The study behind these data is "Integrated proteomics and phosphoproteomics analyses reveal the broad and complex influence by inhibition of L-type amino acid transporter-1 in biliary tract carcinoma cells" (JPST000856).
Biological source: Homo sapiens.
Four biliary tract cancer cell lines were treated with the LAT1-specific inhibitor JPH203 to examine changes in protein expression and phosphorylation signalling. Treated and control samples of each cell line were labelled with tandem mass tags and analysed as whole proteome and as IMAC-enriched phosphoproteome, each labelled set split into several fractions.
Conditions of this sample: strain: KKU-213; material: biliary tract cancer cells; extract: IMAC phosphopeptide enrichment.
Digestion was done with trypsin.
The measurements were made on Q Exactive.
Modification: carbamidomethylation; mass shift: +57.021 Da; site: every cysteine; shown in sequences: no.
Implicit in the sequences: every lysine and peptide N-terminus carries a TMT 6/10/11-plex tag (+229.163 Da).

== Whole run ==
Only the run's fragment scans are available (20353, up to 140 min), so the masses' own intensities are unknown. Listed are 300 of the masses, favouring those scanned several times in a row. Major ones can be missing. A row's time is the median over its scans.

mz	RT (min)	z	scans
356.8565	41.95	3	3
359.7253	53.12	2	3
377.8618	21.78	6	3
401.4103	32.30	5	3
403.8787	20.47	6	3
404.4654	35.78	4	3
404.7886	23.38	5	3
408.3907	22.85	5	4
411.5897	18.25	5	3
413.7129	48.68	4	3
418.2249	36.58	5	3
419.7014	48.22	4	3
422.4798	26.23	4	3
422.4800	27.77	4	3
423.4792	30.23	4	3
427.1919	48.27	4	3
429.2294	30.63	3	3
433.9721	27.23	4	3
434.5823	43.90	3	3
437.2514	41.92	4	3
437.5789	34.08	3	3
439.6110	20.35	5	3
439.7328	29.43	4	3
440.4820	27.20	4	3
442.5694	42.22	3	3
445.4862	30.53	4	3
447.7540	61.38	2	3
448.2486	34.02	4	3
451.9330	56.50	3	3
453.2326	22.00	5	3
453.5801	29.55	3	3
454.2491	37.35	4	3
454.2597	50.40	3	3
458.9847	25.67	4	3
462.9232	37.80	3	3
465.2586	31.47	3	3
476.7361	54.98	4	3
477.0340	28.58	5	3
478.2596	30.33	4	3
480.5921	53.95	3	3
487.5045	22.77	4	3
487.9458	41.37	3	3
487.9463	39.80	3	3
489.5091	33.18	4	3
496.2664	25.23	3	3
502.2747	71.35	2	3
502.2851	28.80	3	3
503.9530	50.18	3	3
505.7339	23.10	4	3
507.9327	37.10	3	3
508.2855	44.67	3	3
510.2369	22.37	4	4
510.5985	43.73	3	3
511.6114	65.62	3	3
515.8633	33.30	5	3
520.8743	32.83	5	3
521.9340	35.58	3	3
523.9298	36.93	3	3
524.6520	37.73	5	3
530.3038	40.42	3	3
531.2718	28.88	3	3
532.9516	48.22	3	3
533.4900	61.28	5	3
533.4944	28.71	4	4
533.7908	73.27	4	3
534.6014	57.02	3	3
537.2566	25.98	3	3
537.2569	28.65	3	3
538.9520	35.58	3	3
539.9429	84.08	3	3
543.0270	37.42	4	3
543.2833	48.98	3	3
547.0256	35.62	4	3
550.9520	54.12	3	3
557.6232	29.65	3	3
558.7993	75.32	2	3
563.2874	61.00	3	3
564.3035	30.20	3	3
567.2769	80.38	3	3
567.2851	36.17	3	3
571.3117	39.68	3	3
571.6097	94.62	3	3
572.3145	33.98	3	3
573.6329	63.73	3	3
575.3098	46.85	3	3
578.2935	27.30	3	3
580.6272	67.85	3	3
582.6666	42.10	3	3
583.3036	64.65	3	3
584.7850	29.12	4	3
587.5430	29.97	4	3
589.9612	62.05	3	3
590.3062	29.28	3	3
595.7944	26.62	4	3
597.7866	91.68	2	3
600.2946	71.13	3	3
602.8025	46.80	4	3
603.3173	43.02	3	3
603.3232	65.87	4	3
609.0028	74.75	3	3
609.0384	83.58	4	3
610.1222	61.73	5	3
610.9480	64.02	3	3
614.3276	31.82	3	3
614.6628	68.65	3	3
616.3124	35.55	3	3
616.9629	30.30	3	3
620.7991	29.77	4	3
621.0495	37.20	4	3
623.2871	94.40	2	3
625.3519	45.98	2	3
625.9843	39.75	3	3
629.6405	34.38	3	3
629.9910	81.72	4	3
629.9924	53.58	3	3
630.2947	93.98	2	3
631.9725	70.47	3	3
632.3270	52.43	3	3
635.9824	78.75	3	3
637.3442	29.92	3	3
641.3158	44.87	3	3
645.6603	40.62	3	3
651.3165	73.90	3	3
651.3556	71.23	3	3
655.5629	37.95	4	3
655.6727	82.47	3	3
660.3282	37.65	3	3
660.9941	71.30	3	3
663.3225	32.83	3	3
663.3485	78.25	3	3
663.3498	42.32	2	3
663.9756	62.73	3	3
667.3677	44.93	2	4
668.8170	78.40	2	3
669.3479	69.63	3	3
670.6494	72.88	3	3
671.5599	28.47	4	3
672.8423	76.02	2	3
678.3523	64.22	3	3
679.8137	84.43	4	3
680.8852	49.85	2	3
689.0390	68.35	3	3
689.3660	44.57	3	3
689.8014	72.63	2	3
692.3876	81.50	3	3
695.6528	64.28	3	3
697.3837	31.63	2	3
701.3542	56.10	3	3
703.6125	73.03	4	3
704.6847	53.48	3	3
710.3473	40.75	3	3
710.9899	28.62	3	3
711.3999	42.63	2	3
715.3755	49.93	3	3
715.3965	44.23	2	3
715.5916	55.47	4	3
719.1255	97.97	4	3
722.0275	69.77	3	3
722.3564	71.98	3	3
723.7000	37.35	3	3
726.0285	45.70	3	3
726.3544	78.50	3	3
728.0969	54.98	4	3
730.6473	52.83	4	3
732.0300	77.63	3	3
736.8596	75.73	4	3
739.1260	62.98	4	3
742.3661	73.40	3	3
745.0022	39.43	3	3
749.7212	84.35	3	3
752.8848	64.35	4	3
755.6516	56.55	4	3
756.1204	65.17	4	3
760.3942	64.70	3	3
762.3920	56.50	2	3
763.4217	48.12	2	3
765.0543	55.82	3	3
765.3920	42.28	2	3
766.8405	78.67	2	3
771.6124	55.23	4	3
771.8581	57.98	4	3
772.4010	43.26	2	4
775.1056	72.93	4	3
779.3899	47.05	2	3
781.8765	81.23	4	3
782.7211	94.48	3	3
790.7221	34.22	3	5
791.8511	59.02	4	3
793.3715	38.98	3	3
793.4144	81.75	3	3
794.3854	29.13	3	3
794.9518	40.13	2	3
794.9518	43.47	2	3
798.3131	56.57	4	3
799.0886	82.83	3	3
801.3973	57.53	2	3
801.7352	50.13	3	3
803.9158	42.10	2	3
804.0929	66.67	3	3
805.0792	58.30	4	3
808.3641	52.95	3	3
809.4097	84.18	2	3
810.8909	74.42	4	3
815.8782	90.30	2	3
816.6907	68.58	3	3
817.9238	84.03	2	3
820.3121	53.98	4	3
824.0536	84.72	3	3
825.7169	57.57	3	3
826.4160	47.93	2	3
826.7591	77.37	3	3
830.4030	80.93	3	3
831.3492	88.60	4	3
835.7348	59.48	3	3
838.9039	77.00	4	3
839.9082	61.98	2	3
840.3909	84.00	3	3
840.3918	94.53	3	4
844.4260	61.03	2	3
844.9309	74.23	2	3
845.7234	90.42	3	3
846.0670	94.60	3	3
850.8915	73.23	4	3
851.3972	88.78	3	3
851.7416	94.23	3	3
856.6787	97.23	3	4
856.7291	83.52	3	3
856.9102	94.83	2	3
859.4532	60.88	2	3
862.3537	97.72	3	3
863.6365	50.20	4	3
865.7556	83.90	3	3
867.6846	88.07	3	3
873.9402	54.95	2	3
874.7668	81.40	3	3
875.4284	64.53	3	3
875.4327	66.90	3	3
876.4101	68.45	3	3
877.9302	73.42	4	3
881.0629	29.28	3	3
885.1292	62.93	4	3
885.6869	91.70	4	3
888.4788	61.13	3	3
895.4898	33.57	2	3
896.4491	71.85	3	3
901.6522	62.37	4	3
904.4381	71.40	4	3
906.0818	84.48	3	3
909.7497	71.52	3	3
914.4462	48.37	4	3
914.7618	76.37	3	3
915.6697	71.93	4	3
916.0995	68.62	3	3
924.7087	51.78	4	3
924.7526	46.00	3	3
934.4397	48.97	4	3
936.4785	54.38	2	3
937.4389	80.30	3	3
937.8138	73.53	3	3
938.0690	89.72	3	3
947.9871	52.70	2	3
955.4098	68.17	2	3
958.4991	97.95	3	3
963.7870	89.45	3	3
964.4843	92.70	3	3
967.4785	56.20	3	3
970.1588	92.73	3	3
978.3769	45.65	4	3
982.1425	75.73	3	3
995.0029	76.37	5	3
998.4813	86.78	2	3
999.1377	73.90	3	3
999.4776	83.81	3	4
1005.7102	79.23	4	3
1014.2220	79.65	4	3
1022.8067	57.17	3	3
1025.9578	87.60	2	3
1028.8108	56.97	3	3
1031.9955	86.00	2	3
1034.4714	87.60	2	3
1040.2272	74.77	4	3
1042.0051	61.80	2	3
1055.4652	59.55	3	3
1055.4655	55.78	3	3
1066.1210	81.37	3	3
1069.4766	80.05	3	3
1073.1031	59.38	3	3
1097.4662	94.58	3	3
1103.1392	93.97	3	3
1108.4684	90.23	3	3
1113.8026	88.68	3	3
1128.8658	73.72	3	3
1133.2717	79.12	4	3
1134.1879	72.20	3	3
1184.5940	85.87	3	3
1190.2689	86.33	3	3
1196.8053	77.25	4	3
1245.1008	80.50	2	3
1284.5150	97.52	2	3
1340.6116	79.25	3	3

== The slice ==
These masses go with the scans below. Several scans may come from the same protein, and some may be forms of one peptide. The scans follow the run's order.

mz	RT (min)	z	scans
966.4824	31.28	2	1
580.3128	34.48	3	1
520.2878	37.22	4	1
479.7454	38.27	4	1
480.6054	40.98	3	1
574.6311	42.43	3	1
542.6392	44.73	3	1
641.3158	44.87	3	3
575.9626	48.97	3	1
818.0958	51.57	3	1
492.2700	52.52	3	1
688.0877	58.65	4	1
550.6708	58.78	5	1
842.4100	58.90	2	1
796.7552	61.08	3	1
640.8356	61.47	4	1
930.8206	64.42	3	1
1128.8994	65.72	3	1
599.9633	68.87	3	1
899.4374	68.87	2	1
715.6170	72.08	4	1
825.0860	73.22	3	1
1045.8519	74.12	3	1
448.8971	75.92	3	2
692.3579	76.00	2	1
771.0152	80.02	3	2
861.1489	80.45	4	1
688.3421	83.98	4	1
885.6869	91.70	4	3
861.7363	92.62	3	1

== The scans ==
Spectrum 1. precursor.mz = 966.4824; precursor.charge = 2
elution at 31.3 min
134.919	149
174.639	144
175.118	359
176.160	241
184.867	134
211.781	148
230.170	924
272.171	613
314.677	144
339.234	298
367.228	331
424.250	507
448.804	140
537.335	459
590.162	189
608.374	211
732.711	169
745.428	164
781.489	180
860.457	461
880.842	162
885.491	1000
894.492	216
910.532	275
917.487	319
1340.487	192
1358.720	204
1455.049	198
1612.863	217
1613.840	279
Peak labels: 175.118 -> y(1) +R | 272.171 -> y(2) +P | 367.228 -> b(1) +H | 424.250 -> b(2) +G | 537.335 -> b(3) +L | 608.374 -> b(4) +A | 745.428 -> b(5) +H | 860.457 -> b(6) +D | 339.234 -> a(1) | 917.487 -> precursor-H3PO4++ | 230.170 -> tag ion
Ranking:
#1 HGLAHDEM[Oxidation]KS[Phospho]PR - almost certain
From: Thyroid hormone receptor-associated protein 3 (THRAP3, Q9Y2W1)

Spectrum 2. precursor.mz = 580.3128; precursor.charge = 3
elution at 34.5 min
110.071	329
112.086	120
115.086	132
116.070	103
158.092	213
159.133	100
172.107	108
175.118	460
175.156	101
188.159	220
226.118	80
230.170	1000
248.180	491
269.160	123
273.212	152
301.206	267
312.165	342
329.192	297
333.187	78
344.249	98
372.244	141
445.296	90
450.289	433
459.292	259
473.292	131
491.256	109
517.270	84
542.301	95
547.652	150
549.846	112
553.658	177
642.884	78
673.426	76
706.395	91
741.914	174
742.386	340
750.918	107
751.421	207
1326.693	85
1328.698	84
Peak labels: 175.118 -> y(1) +R | 329.192 -> y(3) +PG | 517.270 -> y(5) +ST | 742.386 -> y(7) +PQ | 301.206 -> b(1) +A | 372.244 -> b(2) +A | 473.292 -> b(3) +T | 158.092 -> y(1)-NH3 | 312.165 -> y(3)-NH3 | 450.289 -> b(5)-H3PO4++ | 273.212 -> a(1) | 344.249 -> a(2) | 445.296 -> a(3) | 547.652 -> precursor-H3PO4+++ | 226.118 -> int. PQ | 112.086 -> imm. R-NH3 | 230.170 -> tag ion
Ranking:
#1 AATKS[Phospho]PQSTPGR - almost certain
From: ATP-dependent DNA helicase Q4 (RECQL4, O94761)

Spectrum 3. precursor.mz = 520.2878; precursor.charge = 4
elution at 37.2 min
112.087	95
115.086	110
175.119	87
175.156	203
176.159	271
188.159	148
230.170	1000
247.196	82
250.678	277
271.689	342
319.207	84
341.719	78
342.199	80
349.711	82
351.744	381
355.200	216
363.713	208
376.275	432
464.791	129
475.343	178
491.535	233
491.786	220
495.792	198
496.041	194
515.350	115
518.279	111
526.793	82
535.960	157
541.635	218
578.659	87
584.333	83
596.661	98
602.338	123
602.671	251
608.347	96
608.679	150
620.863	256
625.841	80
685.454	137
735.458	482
Peak labels: 376.275 -> y(1) +K | 351.744 -> y(4)++ +GLR | 464.791 -> y(6)++ +PE | 620.863 -> y(9)++ +PSQ | 515.350 -> y(2)-NH3 | 685.454 -> y(4)-NH3 | 584.333 -> b(3)-H3PO4 | 526.793 -> b(7)-H3PO4++ | 495.792 -> precursor-H3PO4++++ | 112.087 -> imm. R-NH3 | 230.170 -> tag ion | 496.041 -> precursor-H3PO4++++ iso1
Ranking:
#1 S[Phospho]RERPSQPEGLRK - highly likely
#2 SRERPS[Phospho]QPEGLRK - less likely
Positional isomers that this scan does not fully resolve.
From: Eukaryotic translation initiation factor 4 gamma 1 (EIF4G1, Q04637)

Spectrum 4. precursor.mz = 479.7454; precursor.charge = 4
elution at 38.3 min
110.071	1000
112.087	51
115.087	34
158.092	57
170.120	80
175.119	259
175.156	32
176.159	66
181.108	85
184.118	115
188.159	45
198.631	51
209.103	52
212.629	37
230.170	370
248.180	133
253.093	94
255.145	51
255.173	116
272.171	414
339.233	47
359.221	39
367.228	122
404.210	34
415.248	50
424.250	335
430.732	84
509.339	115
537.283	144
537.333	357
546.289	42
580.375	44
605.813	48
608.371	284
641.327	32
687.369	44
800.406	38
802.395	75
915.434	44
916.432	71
Compared with scan 1, the neutral mass is about 16.00 Da lighter. Recurring here: scan 1's b(1), b(2), b(3), b(4), y(1) and y(2).
Peak labels: 175.119 -> y(1) +R | 272.171 -> y(2) +P | 367.228 -> b(1) +H | 184.118 -> b(1)++ | 424.250 -> b(2) +G | 212.629 -> b(2)++ | 537.333 -> b(3) +L | 608.371 -> b(4) +A | 430.732 -> b(6)++ +HD | 158.092 -> y(1)-NH3 | 255.145 -> y(2)-NH3 | 415.248 -> y(5)-H3PO4++ | 537.283 -> y(7)-H3PO4++ | 605.813 -> y(8)-H3PO4++ | 641.327 -> y(9)-H3PO4++ | 339.233 -> a(1) | 509.339 -> a(3) | 580.375 -> a(4) | 181.108 -> int. AH-CO | 209.103 -> int. AH | 253.093 -> int. HD | 110.071 -> imm. H | 112.087 -> imm. R-NH3 | 230.170 -> tag ion
Ranking:
#1 HGLAHDEMKS[Phospho]PR - almost certain
From: Thyroid hormone receptor-associated protein 3 (THRAP3, Q9Y2W1)

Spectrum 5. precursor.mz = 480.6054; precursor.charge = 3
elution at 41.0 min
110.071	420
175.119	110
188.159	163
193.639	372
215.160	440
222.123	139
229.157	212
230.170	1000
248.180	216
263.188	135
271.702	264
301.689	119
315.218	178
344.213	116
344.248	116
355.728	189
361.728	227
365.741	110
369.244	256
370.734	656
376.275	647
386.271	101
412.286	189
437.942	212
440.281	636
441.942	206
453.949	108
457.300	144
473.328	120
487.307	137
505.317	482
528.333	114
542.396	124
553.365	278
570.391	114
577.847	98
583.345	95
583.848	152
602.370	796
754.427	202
Peak labels: 376.275 -> y(1) +K | 505.317 -> y(2) +E | 602.370 -> y(3) +P | 301.689 -> y(3)++ | 386.271 -> b(1) +R | 193.639 -> b(1)++ | 229.157 -> b(2)++ +A | 570.391 -> b(3) +I | 487.307 -> y(2)-H2O | 440.281 -> b(2)-NH3 | 553.365 -> b(3)-NH3 | 370.734 -> b(5)-H3PO4++ | 542.396 -> a(3) | 230.170 -> tag ion
Ranking:
#1 RAIST[Phospho]PEK - about even
#2 RAIS[Phospho]TPEK - less likely
Positional isomers that this scan does not fully resolve.
From: Condensin-2 complex subunit D3 (NCAPD3, P42695)

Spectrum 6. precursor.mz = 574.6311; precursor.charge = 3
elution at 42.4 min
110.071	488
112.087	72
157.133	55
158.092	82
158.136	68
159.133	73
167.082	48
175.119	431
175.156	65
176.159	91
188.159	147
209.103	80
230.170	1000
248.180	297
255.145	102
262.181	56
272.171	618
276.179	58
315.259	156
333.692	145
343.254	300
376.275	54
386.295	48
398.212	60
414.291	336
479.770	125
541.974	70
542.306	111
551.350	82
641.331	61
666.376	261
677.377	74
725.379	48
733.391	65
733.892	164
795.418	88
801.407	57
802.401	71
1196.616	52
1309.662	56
Against scan 4, this peptide measures about 194.08 Da lighter. Shared peaks include that scan's y(1) and y(2). Moved by the same mass, divided by the ion's charge: that scan's b(3) to 343.254 (b(1) here), b(4) to 414.291 (b(2) here), b(6)++ to 333.692 (b(4)++ here).
Peak labels: 175.119 -> y(1) +R | 272.171 -> y(2) +P | 343.254 -> b(1) +L | 414.291 -> b(2) +A | 551.350 -> b(3) +H | 276.179 -> b(3)++ | 666.376 -> b(4) +D | 333.692 -> b(4)++ | 795.418 -> b(5) +E | 398.212 -> b(5)++ | 158.092 -> y(1)-NH3 | 255.145 -> y(2)-NH3 | 479.770 -> y(6)-H3PO4++ | 641.331 -> y(9)-H3PO4++ | 315.259 -> a(1) | 386.295 -> a(2) | 541.974 -> precursor-H3PO4+++ | 209.103 -> int. AH | 110.071 -> imm. H | 112.087 -> imm. R-NH3 | 230.170 -> tag ion | 542.306 -> precursor-H3PO4+++ iso1
Ranking:
#1 LAHDEMKS[Phospho]PR - almost certain
From: Thyroid hormone receptor-associated protein 3 (THRAP3, Q9Y2W1)

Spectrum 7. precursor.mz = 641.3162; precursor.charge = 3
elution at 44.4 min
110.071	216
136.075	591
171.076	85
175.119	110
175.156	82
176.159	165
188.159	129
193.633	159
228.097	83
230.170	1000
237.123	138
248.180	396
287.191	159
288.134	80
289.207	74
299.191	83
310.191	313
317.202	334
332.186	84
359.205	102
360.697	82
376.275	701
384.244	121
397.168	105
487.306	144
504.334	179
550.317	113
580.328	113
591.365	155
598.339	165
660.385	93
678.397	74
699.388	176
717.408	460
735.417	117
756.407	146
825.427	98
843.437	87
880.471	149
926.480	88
Peak labels: 376.275 -> y(1) +K | 504.334 -> y(2) +Q | 591.365 -> y(3) +S | 317.202 -> b(1) +S | 598.339 -> b(4) +PPS | 699.388 -> b(5) +T | 756.407 -> b(6) +G | 843.437 -> b(7) +S | 487.306 -> y(2)-NH3 | 660.385 -> y(4)-H3PO4 | 717.408 -> y(5)-H3PO4 | 359.205 -> y(5)-H3PO4++ | 880.471 -> y(6)-H3PO4 | 580.328 -> b(4)-H2O | 825.427 -> b(7)-H2O | 926.480 -> b(8)-H2O | 289.207 -> a(1) | 136.075 -> imm. Y | 230.170 -> tag ion
Ranking:
#1 SPPSTGSTYGS[Phospho]SQK - more likely than not
#2 SPPSTGST[Phospho]YGSSQK - less likely
Positional isomers that this scan does not fully resolve.
From: Thyroid hormone receptor-associated protein 3 (THRAP3, Q9Y2W1)

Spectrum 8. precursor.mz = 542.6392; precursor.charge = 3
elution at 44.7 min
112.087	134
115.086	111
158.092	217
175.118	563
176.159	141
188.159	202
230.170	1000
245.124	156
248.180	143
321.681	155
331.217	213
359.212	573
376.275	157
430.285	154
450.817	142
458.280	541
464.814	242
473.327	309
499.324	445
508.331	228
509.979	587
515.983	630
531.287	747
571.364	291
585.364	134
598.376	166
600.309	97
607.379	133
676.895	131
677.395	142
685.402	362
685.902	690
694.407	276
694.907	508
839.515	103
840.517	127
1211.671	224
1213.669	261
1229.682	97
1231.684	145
Peak labels: 175.118 -> y(1) +R | 531.287 -> y(5) | 359.212 -> b(1) +E | 458.280 -> b(2) +V | 571.364 -> b(3) +I | 464.814 -> b(4)++ +K | 158.092 -> y(1)-NH3 | 245.124 -> y(2)-NH3 | 600.309 -> y(6)-H3PO4 | 585.364 -> y(9)-H3PO4++ | 499.324 -> b(5)-H3PO4++ | 598.376 -> b(7)-H3PO4++ | 331.217 -> a(1) | 430.285 -> a(2) | 509.979 -> precursor-H3PO4+++ | 112.087 -> imm. R-NH3 | 230.170 -> tag ion
Ranking:
#1 EVIKS[Phospho]PTASR - almost certain
From: SAM and SH3 domain-containing protein 1 (SASH1, O94885)

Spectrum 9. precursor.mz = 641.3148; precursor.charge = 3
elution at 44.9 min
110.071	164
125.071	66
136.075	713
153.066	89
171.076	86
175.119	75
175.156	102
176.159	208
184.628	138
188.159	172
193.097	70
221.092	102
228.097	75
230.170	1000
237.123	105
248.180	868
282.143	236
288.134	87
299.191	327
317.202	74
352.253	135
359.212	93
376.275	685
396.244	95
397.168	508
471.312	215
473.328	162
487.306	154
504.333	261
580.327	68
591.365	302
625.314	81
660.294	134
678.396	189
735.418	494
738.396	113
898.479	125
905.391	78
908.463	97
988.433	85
Peak labels: 376.275 -> y(1) +K | 504.333 -> y(2) +Q | 591.365 -> y(3) +S | 678.396 -> y(4) +S | 735.418 -> y(5) +G | 898.479 -> y(6) +Y | 397.168 -> b(1) +S[Phospho] | 487.306 -> y(2)-NH3 | 359.212 -> y(5)-H2O++ | 396.244 -> b(2)-H3PO4 | 580.327 -> b(4)-H3PO4 | 660.294 -> b(4)-H2O | 738.396 -> b(6)-H3PO4 | 905.391 -> b(7)-H2O | 193.097 -> int. YG-CO | 221.092 -> int. YG | 282.143 -> int. PPS | 136.075 -> imm. Y | 230.170 -> tag ion
Ranking:
#1 S[Phospho]PPSTGSTYGSSQK - highly likely
From: Thyroid hormone receptor-associated protein 3 (THRAP3, Q9Y2W1)

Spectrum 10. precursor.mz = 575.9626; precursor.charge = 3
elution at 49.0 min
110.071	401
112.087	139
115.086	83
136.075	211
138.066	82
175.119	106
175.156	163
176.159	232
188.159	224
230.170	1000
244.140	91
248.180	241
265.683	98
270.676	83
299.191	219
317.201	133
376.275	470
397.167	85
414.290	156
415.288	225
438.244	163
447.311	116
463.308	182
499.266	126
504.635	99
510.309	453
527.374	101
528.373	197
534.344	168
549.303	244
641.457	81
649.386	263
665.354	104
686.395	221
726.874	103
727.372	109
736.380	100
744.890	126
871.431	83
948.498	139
Peak labels: 376.275 -> y(1) +K | 463.308 -> y(2) +S | 649.386 -> y(3) +W | 948.498 -> y(6) +PSD | 665.354 -> y(9)++ +PQR | 397.167 -> b(1) +S[Phospho] | 112.087 -> imm. R-NH3 | 230.170 -> tag ion
Ranking:
#1 S[Phospho]PQRPSDWSK - almost certain
From: Telomere-associated protein RIF1 (RIF1, Q5UIP0)

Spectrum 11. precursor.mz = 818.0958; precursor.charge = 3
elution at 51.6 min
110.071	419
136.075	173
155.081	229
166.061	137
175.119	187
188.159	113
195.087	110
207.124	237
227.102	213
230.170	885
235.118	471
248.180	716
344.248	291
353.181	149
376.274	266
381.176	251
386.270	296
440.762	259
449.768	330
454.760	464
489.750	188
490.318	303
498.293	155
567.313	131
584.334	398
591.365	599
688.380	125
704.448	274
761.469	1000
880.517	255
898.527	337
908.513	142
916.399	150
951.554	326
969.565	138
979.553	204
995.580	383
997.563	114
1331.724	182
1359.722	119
Peak labels: 376.274 -> y(1) +K | 490.318 -> y(2) +N | 591.365 -> y(3) +T | 704.448 -> y(4) +L | 761.469 -> y(5) +G | 898.527 -> y(6) +H | 449.768 -> y(6)++ | 995.580 -> y(7) +P | 498.293 -> y(7)++ | 688.380 -> y(11)++ | 386.270 -> b(1) +R | 880.517 -> y(6)-H2O | 440.762 -> y(6)-H2O++ | 584.334 -> b(3)-H3PO4 | 908.513 -> b(7)-H3PO4 | 454.760 -> b(7)-H3PO4++ | 979.553 -> b(8)-H3PO4 | 567.313 -> b(10)-H3PO4++ | 1359.722 -> b(12)-H3PO4 | 155.081 -> int. GP | 195.087 -> int. HG | 207.124 -> int. PH-CO | 227.102 -> int. PE | 235.118 -> int. PH | 381.176 -> int. PGPE | 110.071 -> imm. H | 230.170 -> tag ion
Ranking:
#1 RES[Phospho]GPGIAPGPEPHGLTNK - almost certain
From: Receptor tyrosine-protein kinase erbB-3 (ERBB3, P21860)

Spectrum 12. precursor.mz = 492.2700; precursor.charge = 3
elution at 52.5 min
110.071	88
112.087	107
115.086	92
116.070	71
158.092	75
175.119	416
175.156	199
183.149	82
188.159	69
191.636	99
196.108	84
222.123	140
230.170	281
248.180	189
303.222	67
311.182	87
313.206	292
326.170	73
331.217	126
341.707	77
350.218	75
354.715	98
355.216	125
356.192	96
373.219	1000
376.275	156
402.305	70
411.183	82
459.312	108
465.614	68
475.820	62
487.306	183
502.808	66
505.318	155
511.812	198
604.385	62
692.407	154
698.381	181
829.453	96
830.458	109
Peak labels: 175.119 -> y(1) +R | 373.219 -> y(3) +PT | 698.381 -> y(6) +PLD | 411.183 -> b(1) +T[Phospho] | 158.092 -> y(1)-NH3 | 356.192 -> y(3)-NH3 | 502.808 -> b(7)-H3PO4++ | 326.170 -> int. PLD | 692.407 -> int. PLRPLD | 112.087 -> imm. R-NH3 | 230.170 -> tag ion
Ranking:
#1 T[Phospho]PLRPLDPTR - highly likely
From: Eukaryotic translation initiation factor 4 gamma 1 (EIF4G1, Q04637)

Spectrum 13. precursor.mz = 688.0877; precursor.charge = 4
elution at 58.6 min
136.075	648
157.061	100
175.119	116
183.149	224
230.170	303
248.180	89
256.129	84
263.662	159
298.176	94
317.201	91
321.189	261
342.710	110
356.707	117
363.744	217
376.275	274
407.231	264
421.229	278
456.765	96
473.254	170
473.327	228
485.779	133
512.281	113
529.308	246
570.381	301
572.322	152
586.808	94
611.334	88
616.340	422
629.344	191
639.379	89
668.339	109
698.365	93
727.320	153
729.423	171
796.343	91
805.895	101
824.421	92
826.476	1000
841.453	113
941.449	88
Peak labels: 376.275 -> y(1) +K | 473.327 -> y(2) +P | 570.381 -> y(3) +P | 363.744 -> y(4)++ +R | 485.779 -> y(6)++ +ED | 586.808 -> y(8)++ +SD | 668.339 -> y(9)++ +Y | 805.895 -> y(12)++ +SST | 727.320 -> b(16)+++ | 321.189 -> b(3)-H3PO4++ | 356.707 -> b(4)-H3PO4++ | 841.453 -> b(5)-H3PO4 | 421.229 -> b(5)-H3PO4++ | 136.075 -> imm. Y | 230.170 -> tag ion
Ranking:
#1 RWS[Phospho]AEVTSSTYSDEDRPPK - almost certain
From: ERBB receptor feedback inhibitor 1 (ERRFI1, Q9UJM3)

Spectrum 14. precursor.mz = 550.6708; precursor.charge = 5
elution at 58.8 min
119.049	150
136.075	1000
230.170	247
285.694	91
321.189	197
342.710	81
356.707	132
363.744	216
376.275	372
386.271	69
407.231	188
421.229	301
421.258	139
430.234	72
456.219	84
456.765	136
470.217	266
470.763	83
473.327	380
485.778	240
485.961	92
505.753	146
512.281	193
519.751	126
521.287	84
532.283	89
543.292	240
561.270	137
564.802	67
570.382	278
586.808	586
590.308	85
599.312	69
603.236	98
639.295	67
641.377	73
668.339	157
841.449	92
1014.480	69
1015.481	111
Same neutral mass as scan 13, at another charge and at about the same time. Shared peaks include scan 13's y(1), y(2), y(3), y(4)++, y(6)++, y(8)++ and y(9)++.
Peak labels: 376.275 -> y(1) +K | 473.327 -> y(2) +P | 570.382 -> y(3) +P | 285.694 -> y(3)++ | 363.744 -> y(4)++ +R | 421.258 -> y(5)++ +D | 485.778 -> y(6)++ +E | 543.292 -> y(7)++ +D | 586.808 -> y(8)++ +S | 668.339 -> y(9)++ +Y | 386.271 -> b(1) +R | 470.217 -> b(5)++ | 519.751 -> b(6)++ +V | 641.377 -> b(3)-H3PO4 | 321.189 -> b(3)-H3PO4++ | 356.707 -> b(4)-H3PO4++ | 841.449 -> b(5)-H3PO4 | 421.229 -> b(5)-H3PO4++ | 470.763 -> b(6)-H3PO4++ | 521.287 -> b(7)-H3PO4++ | 561.270 -> b(7)-H2O++ | 564.802 -> b(8)-H3PO4++ | 136.075 -> imm. Y | 230.170 -> tag ion
Ranking:
#1 RWS[Phospho]AEVTSSTYSDEDRPPK - almost certain
From: ERBB receptor feedback inhibitor 1 (ERRFI1, Q9UJM3)

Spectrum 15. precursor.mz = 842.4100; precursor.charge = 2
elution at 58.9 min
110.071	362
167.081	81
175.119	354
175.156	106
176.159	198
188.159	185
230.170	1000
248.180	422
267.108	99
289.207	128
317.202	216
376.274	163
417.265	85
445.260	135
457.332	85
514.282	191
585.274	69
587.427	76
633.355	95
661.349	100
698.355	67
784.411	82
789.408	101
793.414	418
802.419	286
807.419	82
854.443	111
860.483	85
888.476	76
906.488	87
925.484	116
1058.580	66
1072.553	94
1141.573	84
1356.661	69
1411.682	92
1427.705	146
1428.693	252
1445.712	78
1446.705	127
Peak labels: 175.119 -> y(1) +R | 585.274 -> y(5) | 698.355 -> y(6) +L | 854.443 -> y(8) +GV | 925.484 -> y(9) +A | 1072.553 -> y(10) +F | 317.202 -> b(1) +S | 445.260 -> b(2) +Q | 1141.573 -> y(11)-H3PO4 | 514.282 -> b(3)-H3PO4 | 661.349 -> b(4)-H3PO4 | 789.408 -> b(6)-H3PO4 | 888.476 -> b(7)-H3PO4 | 1058.580 -> b(9)-H3PO4 | 289.207 -> a(1) | 417.265 -> a(2) | 793.414 -> precursor-H3PO4++ | 267.108 -> int. HE | 110.071 -> imm. H | 230.170 -> tag ion
Ranking:
#1 SQS[Phospho]FAGVLGSHER - almost certain
From: Rho family-interacting cell polarization regulator 1 (RIPOR1, Q6ZS17)

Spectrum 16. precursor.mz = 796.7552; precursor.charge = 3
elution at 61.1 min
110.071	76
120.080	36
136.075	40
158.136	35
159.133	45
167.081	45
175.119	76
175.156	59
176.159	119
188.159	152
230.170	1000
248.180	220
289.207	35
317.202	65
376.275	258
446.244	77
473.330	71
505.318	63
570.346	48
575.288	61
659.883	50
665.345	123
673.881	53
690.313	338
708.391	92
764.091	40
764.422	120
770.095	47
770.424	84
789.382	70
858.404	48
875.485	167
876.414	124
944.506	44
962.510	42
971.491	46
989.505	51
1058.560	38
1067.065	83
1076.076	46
Peak labels: 376.275 -> y(1) +K | 505.318 -> y(2) +E | 665.345 -> y(3) +C | 875.485 -> y(5) +PI | 317.202 -> b(1) +S | 446.244 -> b(2) +E | 575.288 -> b(3) +E | 690.313 -> b(4) +D | 789.382 -> b(5) +V | 876.414 -> b(6) +S | 989.505 -> b(7) +I | 673.881 -> b(8)++ +K | 944.506 -> y(6)-H3PO4 | 858.404 -> b(6)-H2O | 971.491 -> b(7)-H2O | 708.391 -> b(9)-H3PO4++ | 289.207 -> a(1) | 764.091 -> precursor-H3PO4+++ | 230.170 -> tag ion
Ranking:
#1 SEEDVSIKS[Phospho]PICEK - almost certain
From: Telomere-associated protein RIF1 (RIF1, Q5UIP0)

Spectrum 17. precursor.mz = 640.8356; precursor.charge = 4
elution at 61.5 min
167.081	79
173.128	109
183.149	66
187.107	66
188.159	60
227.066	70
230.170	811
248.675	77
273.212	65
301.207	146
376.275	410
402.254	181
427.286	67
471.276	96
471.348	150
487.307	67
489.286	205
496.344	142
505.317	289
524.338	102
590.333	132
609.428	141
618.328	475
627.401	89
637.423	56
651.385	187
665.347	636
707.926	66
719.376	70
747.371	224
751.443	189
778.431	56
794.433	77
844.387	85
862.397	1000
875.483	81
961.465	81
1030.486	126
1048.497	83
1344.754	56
Relative to scan 16, this peptide measures about 172.07 Da heavier. Shared peaks include scan 16's y(1), y(2), y(3) and y(5). Moved by the same mass: scan 16's b(2) to 618.328 (b(4) here), b(3) to 747.371 (b(5) here), b(4) to 862.397 (b(6) here), b(5) to 961.465 (b(7) here), b(6) to 1048.497 (b(8) here).
Peak labels: 376.275 -> y(1) +K | 505.317 -> y(2) +E | 665.347 -> y(3) +C | 778.431 -> y(4) +I | 875.483 -> y(5) +P | 301.207 -> b(1) +A | 402.254 -> b(2) +T | 489.286 -> b(3) +S | 618.328 -> b(4) +E | 747.371 -> b(5) +E | 862.397 -> b(6) +D | 961.465 -> b(7) +V | 1048.497 -> b(8) +S | 487.307 -> y(2)-H2O | 651.385 -> y(7)-H3PO4++ | 707.926 -> y(8)-H3PO4++ | 751.443 -> y(9)-H3PO4++ | 471.276 -> b(3)-H2O | 844.387 -> b(6)-H2O | 1030.486 -> b(8)-H2O | 794.433 -> b(11)-H3PO4++ | 273.212 -> a(1) | 590.333 -> a(4) | 719.376 -> a(5) | 187.107 -> int. VS | 471.348 -> int. IK | 230.170 -> tag ion
Ranking:
#1 ATSEEDVSIKS[Phospho]PICEK - almost certain
From: Telomere-associated protein RIF1 (RIF1, Q5UIP0)

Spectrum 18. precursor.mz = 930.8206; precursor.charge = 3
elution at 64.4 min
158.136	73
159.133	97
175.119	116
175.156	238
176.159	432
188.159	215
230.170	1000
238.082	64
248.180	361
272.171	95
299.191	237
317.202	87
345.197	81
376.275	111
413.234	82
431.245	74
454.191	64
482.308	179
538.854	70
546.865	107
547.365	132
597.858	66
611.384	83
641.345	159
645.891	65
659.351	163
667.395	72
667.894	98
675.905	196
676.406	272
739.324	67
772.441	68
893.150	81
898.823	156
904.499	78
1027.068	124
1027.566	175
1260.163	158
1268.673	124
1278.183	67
Peak labels: 175.119 -> y(1) +R | 272.171 -> y(2) +P | 482.308 -> y(4) +PL | 546.865 -> y(7)++ +PKR | 611.384 -> y(8)++ +E | 675.905 -> y(9)++ +E | 317.202 -> b(1) +S | 431.245 -> b(2) +N | 659.351 -> b(4) +ID | 772.441 -> b(5) +I | 667.395 -> y(9)-NH3++ | 413.234 -> b(2)-H2O | 641.345 -> b(4)-H2O | 230.170 -> tag ion | 547.365 -> y(7)++ iso1 | 667.894 -> y(9)-NH3++ iso1 | 676.406 -> y(9)++ iso1
Ranking:
#1 SNIDIS[Phospho]SGLEDEEPKRPLPR - about even
#2 SNIDISS[Phospho]GLEDEEPKRPLPR - less likely
Positional isomers that this scan does not fully resolve.
From: Membrane-associated phosphatidylinositol transfer protein 3 (PITPNM3, Q9BZ71)

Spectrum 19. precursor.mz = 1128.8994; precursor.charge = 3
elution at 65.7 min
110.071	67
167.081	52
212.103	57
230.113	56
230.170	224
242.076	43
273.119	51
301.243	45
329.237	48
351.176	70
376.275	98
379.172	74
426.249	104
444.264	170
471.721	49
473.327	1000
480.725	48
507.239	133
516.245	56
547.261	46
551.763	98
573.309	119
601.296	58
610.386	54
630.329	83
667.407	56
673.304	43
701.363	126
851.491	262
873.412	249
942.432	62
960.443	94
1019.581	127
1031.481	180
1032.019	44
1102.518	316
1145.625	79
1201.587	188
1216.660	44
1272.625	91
Peak labels: 376.275 -> y(1) +K | 473.327 -> y(2) +P | 610.386 -> y(3) +H | 667.407 -> y(4) +G | 851.491 -> y(6) +PS | 426.249 -> y(6)++ | 1019.581 -> y(8) +PA | 329.237 -> b(1) +V | 444.264 -> b(2) +D | 573.309 -> b(3) +E | 630.329 -> b(4) +G | 701.363 -> b(5) +A | 873.412 -> b(7) +GD | 960.443 -> b(8) +S | 1031.481 -> b(9) +A | 1102.518 -> b(10) +A | 1201.587 -> b(11) +V | 1272.625 -> b(12) +A | 1145.625 -> y(10)-H3PO4 | 1216.660 -> y(11)-H3PO4 | 942.432 -> b(8)-H2O | 301.243 -> a(1) | 212.103 -> int. QT-H2O | 230.113 -> int. QT | 273.119 -> int. ASGG | 379.172 -> int. PSGH | 547.261 -> int. PAPSGH | 110.071 -> imm. H | 230.170 -> tag ion
Ranking:
#1 VDEGAGDSAAVASGGAQTLALAGS[Phospho]PAPSGHPK - almost certain
From: Opioid growth factor receptor (OGFR, Q9NZT2)

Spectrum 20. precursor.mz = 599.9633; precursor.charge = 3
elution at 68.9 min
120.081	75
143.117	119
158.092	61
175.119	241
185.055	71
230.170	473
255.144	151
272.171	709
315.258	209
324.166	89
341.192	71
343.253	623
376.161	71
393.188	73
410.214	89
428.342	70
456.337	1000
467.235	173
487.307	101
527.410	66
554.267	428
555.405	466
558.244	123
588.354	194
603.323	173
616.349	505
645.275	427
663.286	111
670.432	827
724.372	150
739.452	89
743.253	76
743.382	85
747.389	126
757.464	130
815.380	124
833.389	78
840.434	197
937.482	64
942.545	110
Peak labels: 175.119 -> y(1) +R | 272.171 -> y(2) +P | 743.253 -> y(6) | 343.253 -> b(1) +L | 456.337 -> b(2) +L | 555.405 -> b(3) +V | 670.432 -> b(4) +D | 757.464 -> b(5) +S | 942.545 -> b(7) +QG | 158.092 -> y(1)-NH3 | 255.144 -> y(2)-NH3 | 341.192 -> y(3)-H3PO4 | 558.244 -> y(5)-H3PO4 | 645.275 -> y(6)-H3PO4 | 815.380 -> y(8)-H3PO4 | 739.452 -> b(5)-H2O | 315.258 -> a(1) | 428.342 -> a(2) | 527.410 -> a(3) | 230.170 -> tag ion
Ranking:
#1 LLVDSQGLSGCS[Phospho]PR - almost certain
From: SAM and SH3 domain-containing protein 1 (SASH1, O94885)

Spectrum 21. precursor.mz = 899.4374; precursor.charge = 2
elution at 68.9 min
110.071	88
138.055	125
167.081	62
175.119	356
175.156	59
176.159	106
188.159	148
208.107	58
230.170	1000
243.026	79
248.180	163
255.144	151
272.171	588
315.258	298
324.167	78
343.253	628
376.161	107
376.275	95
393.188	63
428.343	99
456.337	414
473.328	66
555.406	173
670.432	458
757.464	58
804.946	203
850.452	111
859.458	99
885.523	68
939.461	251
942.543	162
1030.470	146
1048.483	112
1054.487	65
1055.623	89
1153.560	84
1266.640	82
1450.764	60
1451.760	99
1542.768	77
The same neutral mass as scan 20, at another charge and at about the same time. Shared peaks include scan 20's b(1), b(2), b(3), b(4), b(5), b(7), y(1) and y(2).
Peak labels: 175.119 -> y(1) +R | 272.171 -> y(2) +P | 343.253 -> b(1) +L | 456.337 -> b(2) +L | 555.406 -> b(3) +V | 670.432 -> b(4) +D | 757.464 -> b(5) +S | 885.523 -> b(6) +Q | 942.543 -> b(7) +G | 1055.623 -> b(8) +L | 255.144 -> y(2)-NH3 | 1030.470 -> y(10)-H3PO4 | 315.258 -> a(1) | 428.343 -> a(2) | 850.452 -> precursor-H3PO4++ | 230.170 -> tag ion
Ranking:
#1 LLVDSQGLSGCS[Phospho]PR - highly likely
#2 LLVDSQGLS[Phospho]GCSPR - less likely
Positional isomers that this scan does not fully resolve.
From: SAM and SH3 domain-containing protein 1 (SASH1, O94885)

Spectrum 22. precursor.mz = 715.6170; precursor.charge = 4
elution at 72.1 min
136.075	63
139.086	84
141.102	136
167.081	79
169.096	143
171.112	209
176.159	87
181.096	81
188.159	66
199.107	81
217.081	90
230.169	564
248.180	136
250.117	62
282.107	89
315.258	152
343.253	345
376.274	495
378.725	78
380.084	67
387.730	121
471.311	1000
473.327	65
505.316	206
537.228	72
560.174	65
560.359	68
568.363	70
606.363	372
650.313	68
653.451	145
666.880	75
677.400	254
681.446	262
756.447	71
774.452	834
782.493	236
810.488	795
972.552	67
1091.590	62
Peak labels: 376.274 -> y(1) +K | 505.316 -> y(2) +E | 606.363 -> y(3) +T | 677.400 -> y(4) +A | 774.452 -> y(5) +P | 387.730 -> y(5)++ | 972.552 -> y(7) +PT | 343.253 -> b(1) +I | 471.311 -> b(2) +Q | 568.363 -> b(3) +P | 681.446 -> b(4) +L | 810.488 -> b(5) +E | 756.447 -> y(5)-H2O | 378.725 -> y(5)-H2O++ | 1091.590 -> b(8)-H3PO4 | 315.258 -> a(1) | 653.451 -> a(4) | 782.493 -> a(5) | 141.102 -> int. PA-CO | 169.096 -> int. PA | 171.112 -> int. GL | 181.096 -> int. PT-H2O | 199.107 -> int. PT | 217.081 -> int. SE | 380.084 -> int. PDS[Phospho] | 230.169 -> tag ion
Ranking:
#1 IQPLEPDS[Phospho]PTGLSENPTPATEK - highly likely
#2 IQPLEPDSPTGLS[Phospho]ENPTPATEK - less likely
Positional isomers that this scan does not fully resolve.
From: Zinc finger and BTB domain-containing protein 21 (ZBTB21, Q9ULJ3)

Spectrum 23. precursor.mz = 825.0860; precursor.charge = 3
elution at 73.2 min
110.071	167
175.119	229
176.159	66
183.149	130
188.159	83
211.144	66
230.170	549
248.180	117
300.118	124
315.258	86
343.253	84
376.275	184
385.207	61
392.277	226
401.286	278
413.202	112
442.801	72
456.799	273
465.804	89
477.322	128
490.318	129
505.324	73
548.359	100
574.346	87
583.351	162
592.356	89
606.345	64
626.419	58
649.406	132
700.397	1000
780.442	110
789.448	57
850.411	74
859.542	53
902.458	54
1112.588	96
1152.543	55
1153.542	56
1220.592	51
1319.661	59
Peak labels: 175.119 -> y(1) +R | 401.286 -> y(3) +II | 700.397 -> y(6) +PSD | 902.458 -> y(8) +SD | 1112.588 -> y(10) +PL | 343.253 -> b(1) +I | 392.277 -> b(3)-H3PO4++ | 456.799 -> b(4)-H3PO4++ | 505.324 -> b(5)-H3PO4++ | 315.258 -> a(1) | 183.149 -> int. PL-CO | 211.144 -> int. PL | 300.118 -> int. SDP | 413.202 -> int. PLSD | 230.170 -> tag ion
Ranking:
#1 IKT[Phospho]EPSS[Phospho]PLSDPSDIIR - highly likely
#2 IKT[Phospho]EPS[Phospho]SPLSDPSDIIR - less likely
Positional isomers that this scan does not fully resolve.
From: Zinc finger and BTB domain-containing protein 21 (ZBTB21, Q9ULJ3)

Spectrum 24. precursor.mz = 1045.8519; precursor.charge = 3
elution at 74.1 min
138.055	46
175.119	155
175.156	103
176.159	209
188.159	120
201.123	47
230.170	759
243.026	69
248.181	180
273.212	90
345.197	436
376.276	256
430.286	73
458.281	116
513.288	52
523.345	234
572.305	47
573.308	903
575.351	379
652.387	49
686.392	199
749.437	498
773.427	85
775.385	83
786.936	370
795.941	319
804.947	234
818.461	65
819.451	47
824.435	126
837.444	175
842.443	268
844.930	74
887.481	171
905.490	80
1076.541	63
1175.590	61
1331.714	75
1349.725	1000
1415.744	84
Peak labels: none
Ranking: unassigned

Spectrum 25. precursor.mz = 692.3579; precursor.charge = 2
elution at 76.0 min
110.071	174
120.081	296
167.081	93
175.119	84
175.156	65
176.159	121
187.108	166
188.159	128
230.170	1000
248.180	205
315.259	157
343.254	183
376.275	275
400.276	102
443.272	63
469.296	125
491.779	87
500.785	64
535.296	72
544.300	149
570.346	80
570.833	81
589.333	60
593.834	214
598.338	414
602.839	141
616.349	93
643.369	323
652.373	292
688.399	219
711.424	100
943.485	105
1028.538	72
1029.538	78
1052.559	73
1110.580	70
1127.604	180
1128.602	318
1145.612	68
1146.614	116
Peak labels: 688.399 -> y(6) | 343.254 -> b(1) +L | 400.276 -> b(2) +G | 943.485 -> y(9)-H3PO4 | 469.296 -> b(3)-H3PO4 | 598.338 -> b(4)-H3PO4 | 711.424 -> b(5)-H3PO4 | 491.779 -> b(7)-H3PO4++ | 535.296 -> b(8)-H3PO4++ | 315.259 -> a(1) | 643.369 -> precursor-H3PO4++ | 230.170 -> tag ion
Ranking:
#1 LGS[Phospho]EIRDSVV - highly likely
#2 LGSEIRDS[Phospho]VV - less likely
Positional isomers that this scan does not fully resolve.
From: Semaphorin-4B (SEMA4B, Q9NPR2)

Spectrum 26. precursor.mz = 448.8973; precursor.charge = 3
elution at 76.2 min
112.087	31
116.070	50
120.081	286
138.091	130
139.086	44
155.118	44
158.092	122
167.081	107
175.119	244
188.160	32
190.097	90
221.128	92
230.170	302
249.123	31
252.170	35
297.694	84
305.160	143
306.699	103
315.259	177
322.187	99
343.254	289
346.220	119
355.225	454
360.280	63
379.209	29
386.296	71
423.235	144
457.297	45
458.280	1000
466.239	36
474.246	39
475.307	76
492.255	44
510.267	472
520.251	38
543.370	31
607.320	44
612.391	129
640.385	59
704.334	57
Peak labels: 175.119 -> y(1) +R | 322.187 -> y(2) +F | 423.235 -> y(3) +T | 510.267 -> y(4) +S | 607.320 -> y(5) +P | 343.254 -> b(1) +I | 458.280 -> b(2) +D | 158.092 -> y(1)-NH3 | 305.160 -> y(2)-NH3 | 492.255 -> y(4)-H2O | 640.385 -> b(4)-H3PO4 | 315.259 -> a(1) | 543.370 -> a(3) | 221.128 -> int. TF-CO | 249.123 -> int. TF | 112.087 -> imm. R-NH3 | 120.081 -> imm. F | 230.170 -> tag ion
Ranking:
#1 IDIS[Phospho]PSTFR - almost certain
From: Thyroid hormone receptor-associated protein 3 (THRAP3, Q9Y2W1)

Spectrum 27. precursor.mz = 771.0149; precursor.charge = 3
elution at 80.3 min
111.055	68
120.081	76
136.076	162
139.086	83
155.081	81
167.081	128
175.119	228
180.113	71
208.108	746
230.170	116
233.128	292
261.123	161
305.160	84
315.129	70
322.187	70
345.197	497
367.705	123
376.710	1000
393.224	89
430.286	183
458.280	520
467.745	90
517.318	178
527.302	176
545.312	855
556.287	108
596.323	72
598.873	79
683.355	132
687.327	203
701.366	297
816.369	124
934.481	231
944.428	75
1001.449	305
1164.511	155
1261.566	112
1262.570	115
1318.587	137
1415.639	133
Peak labels: 175.119 -> y(1) +R | 322.187 -> y(2) +F | 393.224 -> y(3) +A | 556.287 -> y(4) +Y | 687.327 -> y(5) +M | 816.369 -> y(6) +E | 944.428 -> y(7) +Q | 1001.449 -> y(8) +G | 1164.511 -> y(9) +Y | 1261.566 -> y(10) +P | 1318.587 -> y(11) +G | 1415.639 -> y(12) +P | 345.197 -> b(1) +D | 458.280 -> b(2) +L | 545.312 -> b(3) +S | 305.160 -> y(2)-NH3 | 527.302 -> b(3)-H2O | 701.366 -> b(5)-H3PO4 | 430.286 -> a(2) | 517.318 -> a(3) | 155.081 -> int. PG | 233.128 -> int. PY-CO | 261.123 -> int. PY | 315.129 -> int. GQE | 120.081 -> imm. F | 136.076 -> imm. Y | 230.170 -> tag ion | 1262.570 -> y(10) iso1
Ranking:
#1 DLSSS[Phospho]PPGPYGQEMYAFR - more likely than not
#2 DLSS[Phospho]SPPGPYGQEMYAFR - less likely
Positional isomers that this scan does not fully resolve.
From: 5'-AMP-activated protein kinase subunit beta-2 (PRKAB2, O43741)

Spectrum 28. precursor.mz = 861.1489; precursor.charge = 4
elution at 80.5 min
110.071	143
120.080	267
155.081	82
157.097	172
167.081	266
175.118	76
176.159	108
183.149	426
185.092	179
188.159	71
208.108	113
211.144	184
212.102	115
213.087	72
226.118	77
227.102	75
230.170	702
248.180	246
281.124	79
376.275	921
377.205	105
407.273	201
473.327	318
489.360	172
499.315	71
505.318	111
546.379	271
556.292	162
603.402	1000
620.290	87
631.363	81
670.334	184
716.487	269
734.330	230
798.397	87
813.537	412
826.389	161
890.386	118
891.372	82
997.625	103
Peak labels: 376.275 -> y(1) +K | 489.360 -> y(2) +I | 546.379 -> y(3) +G | 603.402 -> y(4) +G | 716.487 -> y(5) +L | 813.537 -> y(6) +P | 407.273 -> y(6)++ | 997.625 -> y(8) +PS | 499.315 -> y(8)++ | 377.205 -> b(1) +M[Oxidation] | 157.097 -> int. PS-CO | 167.081 -> int. PS-H2O | 183.149 -> int. PL-CO | 185.092 -> int. PS | 211.144 -> int. PL | 212.102 -> int. PN | 120.080 -> imm. F | 230.170 -> tag ion
Ranking:
#1 M[Oxidation]QNNSS[Phospho]PSIS[Phospho]PNTSFTSDGSPSPLGGIK - less likely
#2 M[Oxidation]QNNSSPSIS[Phospho]PNTSFTSDGS[Phospho]PSPLGGIK - less likely
#3 M[Oxidation]QNNSS[Phospho]PSISPNTSFTSDGS[Phospho]PSPLGGIK - less likely
#4 M[Oxidation]QNNS[Phospho]S[Phospho]PSISPNTSFTSDGSPSPLGGIK - less likely
Positional isomers that this scan does not fully resolve.
From: 5'-3' exoribonuclease 2 (XRN2, Q9H0D6), if the peptide is right

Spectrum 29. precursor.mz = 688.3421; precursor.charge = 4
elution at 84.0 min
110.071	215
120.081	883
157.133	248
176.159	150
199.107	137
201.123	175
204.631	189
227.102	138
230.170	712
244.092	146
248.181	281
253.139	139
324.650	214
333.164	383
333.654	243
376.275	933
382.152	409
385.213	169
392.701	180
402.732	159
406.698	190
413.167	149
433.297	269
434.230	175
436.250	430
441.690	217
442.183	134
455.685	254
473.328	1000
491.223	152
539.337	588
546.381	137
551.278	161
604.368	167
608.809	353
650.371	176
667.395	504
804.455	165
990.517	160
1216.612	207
Peak labels: 376.275 -> y(1) +K | 539.337 -> y(2) +Y | 667.395 -> y(3) +Q | 804.455 -> y(4) +H | 402.732 -> y(4)++ | 990.517 -> y(6) +GE | 1216.612 -> y(8) +PE | 608.809 -> y(8)++ | 382.152 -> b(4)++ | 455.685 -> b(5)++ +F | 650.371 -> y(3)-NH3 | 551.278 -> y(7)-H2O++ | 436.250 -> b(2)-H3PO4 | 333.164 -> b(4)-H3PO4++ | 406.698 -> b(5)-H3PO4++ | 199.107 -> int. PE-CO | 227.102 -> int. PE | 413.167 -> int. PEGE | 110.071 -> imm. H | 120.081 -> imm. F | 230.170 -> tag ion
Ranking:
#1 S[Phospho]HNDFVAILDLPEGEHQYK - almost certain
From: 5'-AMP-activated protein kinase subunit beta-2 (PRKAB2, O43741)

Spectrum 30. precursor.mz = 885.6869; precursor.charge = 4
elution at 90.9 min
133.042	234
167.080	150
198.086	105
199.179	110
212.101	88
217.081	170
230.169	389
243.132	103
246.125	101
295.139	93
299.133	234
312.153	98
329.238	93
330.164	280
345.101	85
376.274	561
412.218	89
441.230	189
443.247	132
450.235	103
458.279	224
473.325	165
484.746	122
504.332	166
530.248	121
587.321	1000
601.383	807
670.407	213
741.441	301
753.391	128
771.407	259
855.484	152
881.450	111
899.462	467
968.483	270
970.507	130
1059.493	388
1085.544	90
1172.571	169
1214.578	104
Peak labels: 376.274 -> y(1) +K | 504.332 -> y(2) +Q | 601.383 -> y(3) +P | 329.238 -> b(1) +V | 458.279 -> b(2) +E | 587.321 -> b(3) +E | 771.407 -> b(5) +PS | 899.462 -> b(6) +Q | 1059.493 -> b(7) +C | 1172.571 -> b(8) +L | 670.407 -> y(4)-H3PO4 | 741.441 -> y(5)-H3PO4 | 855.484 -> y(6)-H3PO4 | 753.391 -> b(5)-H2O | 881.450 -> b(6)-H2O | 217.081 -> int. SE | 243.132 -> int. EL | 312.153 -> int. ISE-H2O | 330.164 -> int. ISE | 443.247 -> int. ISEL | 133.042 -> imm. C(cam) | 230.169 -> tag ion
Ranking:
#1 VEEPSQCLASGTAISELIIEDNNAS[Phospho]PQK with an M+1 precursor - highly likely
From: Telomere-associated protein RIF1 (RIF1, Q5UIP0)

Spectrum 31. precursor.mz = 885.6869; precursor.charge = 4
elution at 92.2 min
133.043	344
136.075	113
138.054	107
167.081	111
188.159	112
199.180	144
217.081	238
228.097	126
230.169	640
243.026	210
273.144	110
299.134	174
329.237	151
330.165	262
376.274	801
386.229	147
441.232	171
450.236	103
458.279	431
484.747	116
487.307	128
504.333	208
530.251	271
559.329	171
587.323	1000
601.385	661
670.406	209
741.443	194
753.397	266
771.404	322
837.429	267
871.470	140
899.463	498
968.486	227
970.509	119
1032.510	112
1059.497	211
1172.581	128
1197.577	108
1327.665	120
Peak labels: 376.274 -> y(1) +K | 504.333 -> y(2) +Q | 601.385 -> y(3) +P | 329.237 -> b(1) +V | 458.279 -> b(2) +E | 587.323 -> b(3) +E | 771.404 -> b(5) +PS | 899.463 -> b(6) +Q | 1059.497 -> b(7) +C | 1172.581 -> b(8) +L | 487.307 -> y(2)-NH3 | 670.406 -> y(4)-H3PO4 | 741.443 -> y(5)-H3PO4 | 753.397 -> b(5)-H2O | 559.329 -> a(3) | 871.470 -> a(6) | 217.081 -> int. SE | 330.165 -> int. ISE | 133.043 -> imm. C(cam) | 230.169 -> tag ion
Ranking:
#1 VEEPSQCLASGTAISELIIEDNNAS[Phospho]PQK with an M+1 precursor - highly likely
From: Telomere-associated protein RIF1 (RIF1, Q5UIP0)

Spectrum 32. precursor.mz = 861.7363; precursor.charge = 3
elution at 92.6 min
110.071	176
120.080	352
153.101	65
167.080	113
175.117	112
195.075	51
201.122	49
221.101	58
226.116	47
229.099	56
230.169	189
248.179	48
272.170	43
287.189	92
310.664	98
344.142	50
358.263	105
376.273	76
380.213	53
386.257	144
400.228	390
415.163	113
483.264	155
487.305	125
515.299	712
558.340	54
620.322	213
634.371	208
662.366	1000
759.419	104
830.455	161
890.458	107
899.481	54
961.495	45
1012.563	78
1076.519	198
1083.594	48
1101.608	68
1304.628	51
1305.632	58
Peak labels: 175.117 -> y(1) +R | 400.228 -> y(3) +PQ | 287.189 -> b(1) +G | 386.257 -> b(2) +V | 515.299 -> b(3) +E | 662.366 -> b(4) +F | 759.419 -> b(5) +P | 890.458 -> b(6) +M | 961.495 -> b(7) +A | 1076.519 -> b(8) +D | 1304.628 -> b(10) +LD | 483.264 -> y(4)-H3PO4 | 620.322 -> y(5)-H3PO4 | 310.664 -> y(5)-H3PO4++ | 830.455 -> y(7)-H3PO4 | 358.263 -> a(2) | 487.305 -> a(3) | 634.371 -> a(4) | 226.116 -> int. PQ | 229.099 -> int. PM | 344.142 -> int. DLD | 415.163 -> int. PMAD | 110.071 -> imm. H | 120.080 -> imm. F | 230.169 -> tag ion | 1305.632 -> b(10) iso1
Ranking:
#1 GVEFPMADLDALS[Phospho]PIHT[Phospho]PQR - almost certain
From: TOM1-like protein 2 (TOM1L2, Q6ZVM7)

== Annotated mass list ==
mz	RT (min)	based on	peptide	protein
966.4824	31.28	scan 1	HGLAHDEM[Oxidation]KS[Phospho]PR	THRAP3
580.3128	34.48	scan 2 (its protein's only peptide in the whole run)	AATKS[Phospho]PQSTPGR	RECQL4 (rests on one peptide)
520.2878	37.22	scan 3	S[Phospho]RERPSQPEGLRK (site uncertain)	EIF4G1
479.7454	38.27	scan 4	HGLAHDEMKS[Phospho]PR	THRAP3
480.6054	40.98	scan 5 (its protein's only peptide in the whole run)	RAIST[Phospho]PEK (site uncertain)	NCAPD3 (rests on one peptide)
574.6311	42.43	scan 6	LAHDEMKS[Phospho]PR	THRAP3
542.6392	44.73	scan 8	EVIKS[Phospho]PTASR	SASH1
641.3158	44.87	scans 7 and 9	S[Phospho]PPSTGSTYGSSQK	THRAP3
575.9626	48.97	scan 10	S[Phospho]PQRPSDWSK	RIF1
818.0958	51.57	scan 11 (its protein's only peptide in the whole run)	RES[Phospho]GPGIAPGPEPHGLTNK	ERBB3 (rests on one peptide)
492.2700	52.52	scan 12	T[Phospho]PLRPLDPTR	EIF4G1
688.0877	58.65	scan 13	RWS[Phospho]AEVTSSTYSDEDRPPK	ERRFI1
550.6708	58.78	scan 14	RWS[Phospho]AEVTSSTYSDEDRPPK	ERRFI1
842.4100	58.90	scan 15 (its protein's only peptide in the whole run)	SQS[Phospho]FAGVLGSHER	RIPOR1 (rests on one peptide)
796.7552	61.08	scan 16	SEEDVSIKS[Phospho]PICEK	RIF1
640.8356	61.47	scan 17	ATSEEDVSIKS[Phospho]PICEK	RIF1
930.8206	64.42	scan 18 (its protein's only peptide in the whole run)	SNIDIS[Phospho]SGLEDEEPKRPLPR (site uncertain)	PITPNM3 (rests on one peptide)
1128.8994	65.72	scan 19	VDEGAGDSAAVASGGAQTLALAGS[Phospho]PAPSGHPK	OGFR
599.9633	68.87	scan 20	LLVDSQGLSGCS[Phospho]PR	SASH1
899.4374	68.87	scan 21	LLVDSQGLSGCS[Phospho]PR (site uncertain)	SASH1
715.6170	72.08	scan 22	IQPLEPDS[Phospho]PTGLSENPTPATEK (site uncertain)	ZBTB21
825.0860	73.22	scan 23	IKT[Phospho]EPSS[Phospho]PLSDPSDIIR (site uncertain)	ZBTB21
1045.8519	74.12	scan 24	no label	-
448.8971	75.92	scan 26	IDIS[Phospho]PSTFR	THRAP3
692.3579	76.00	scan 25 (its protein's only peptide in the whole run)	LGS[Phospho]EIRDSVV (site uncertain)	SEMA4B (rests on one peptide)
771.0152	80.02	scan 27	DLSSS[Phospho]PPGPYGQEMYAFR (site uncertain)	PRKAB2
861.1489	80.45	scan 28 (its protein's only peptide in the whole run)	M[Oxidation]QNNSS[Phospho]PSIS[Phospho]PNTSFTSDGSPSPLGGIK (only a guess)	XRN2, if the peptide is right (rests on one peptide)
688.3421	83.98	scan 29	S[Phospho]HNDFVAILDLPEGEHQYK	PRKAB2
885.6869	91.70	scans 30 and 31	VEEPSQCLASGTAISELIIEDNNAS[Phospho]PQK with an M+1 precursor	RIF1
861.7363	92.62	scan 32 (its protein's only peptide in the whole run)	GVEFPMADLDALS[Phospho]PIHT[Phospho]PQR	TOM1L2 (rests on one peptide)

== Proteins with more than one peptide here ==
- Scans 1, 4, 6, 7, 9 and 26: 4 peptides of Thyroid hormone receptor-associated protein 3 (THRAP3, Q9Y2W1). These scans cover residues 320-333, 679-687 and 689-700 of its 955 residues.
- Scans 3 and 12: 2 peptides of Eukaryotic translation initiation factor 4 gamma 1 (EIF4G1, Q04637). These scans cover residues 647-656 and 1194-1206 of its 1599 residues.
- Scans 8, 20 and 21: 2 peptides of SAM and SH3 domain-containing protein 1 (SASH1, O94885). These scans cover residues 438-447 and 710-723 of its 1247 residues.
- Scans 10, 16, 17, 30 and 31: 4 peptides of Telomere-associated protein RIF1 (RIF1, Q5UIP0). These scans cover residues 782-791, 1606-1621 and 2120-2147 of its 2472 residues.
- Scans 22 and 23: 2 peptides of Zinc finger and BTB domain-containing protein 21 (ZBTB21, Q9ULJ3). These scans cover residues 429-445 and 996-1017 of its 1066 residues.
- Scans 27 and 29: 2 peptides of 5'-AMP-activated protein kinase subunit beta-2 (PRKAB2, O43741). These scans cover residues 108-126 and 180-197 of its 272 residues.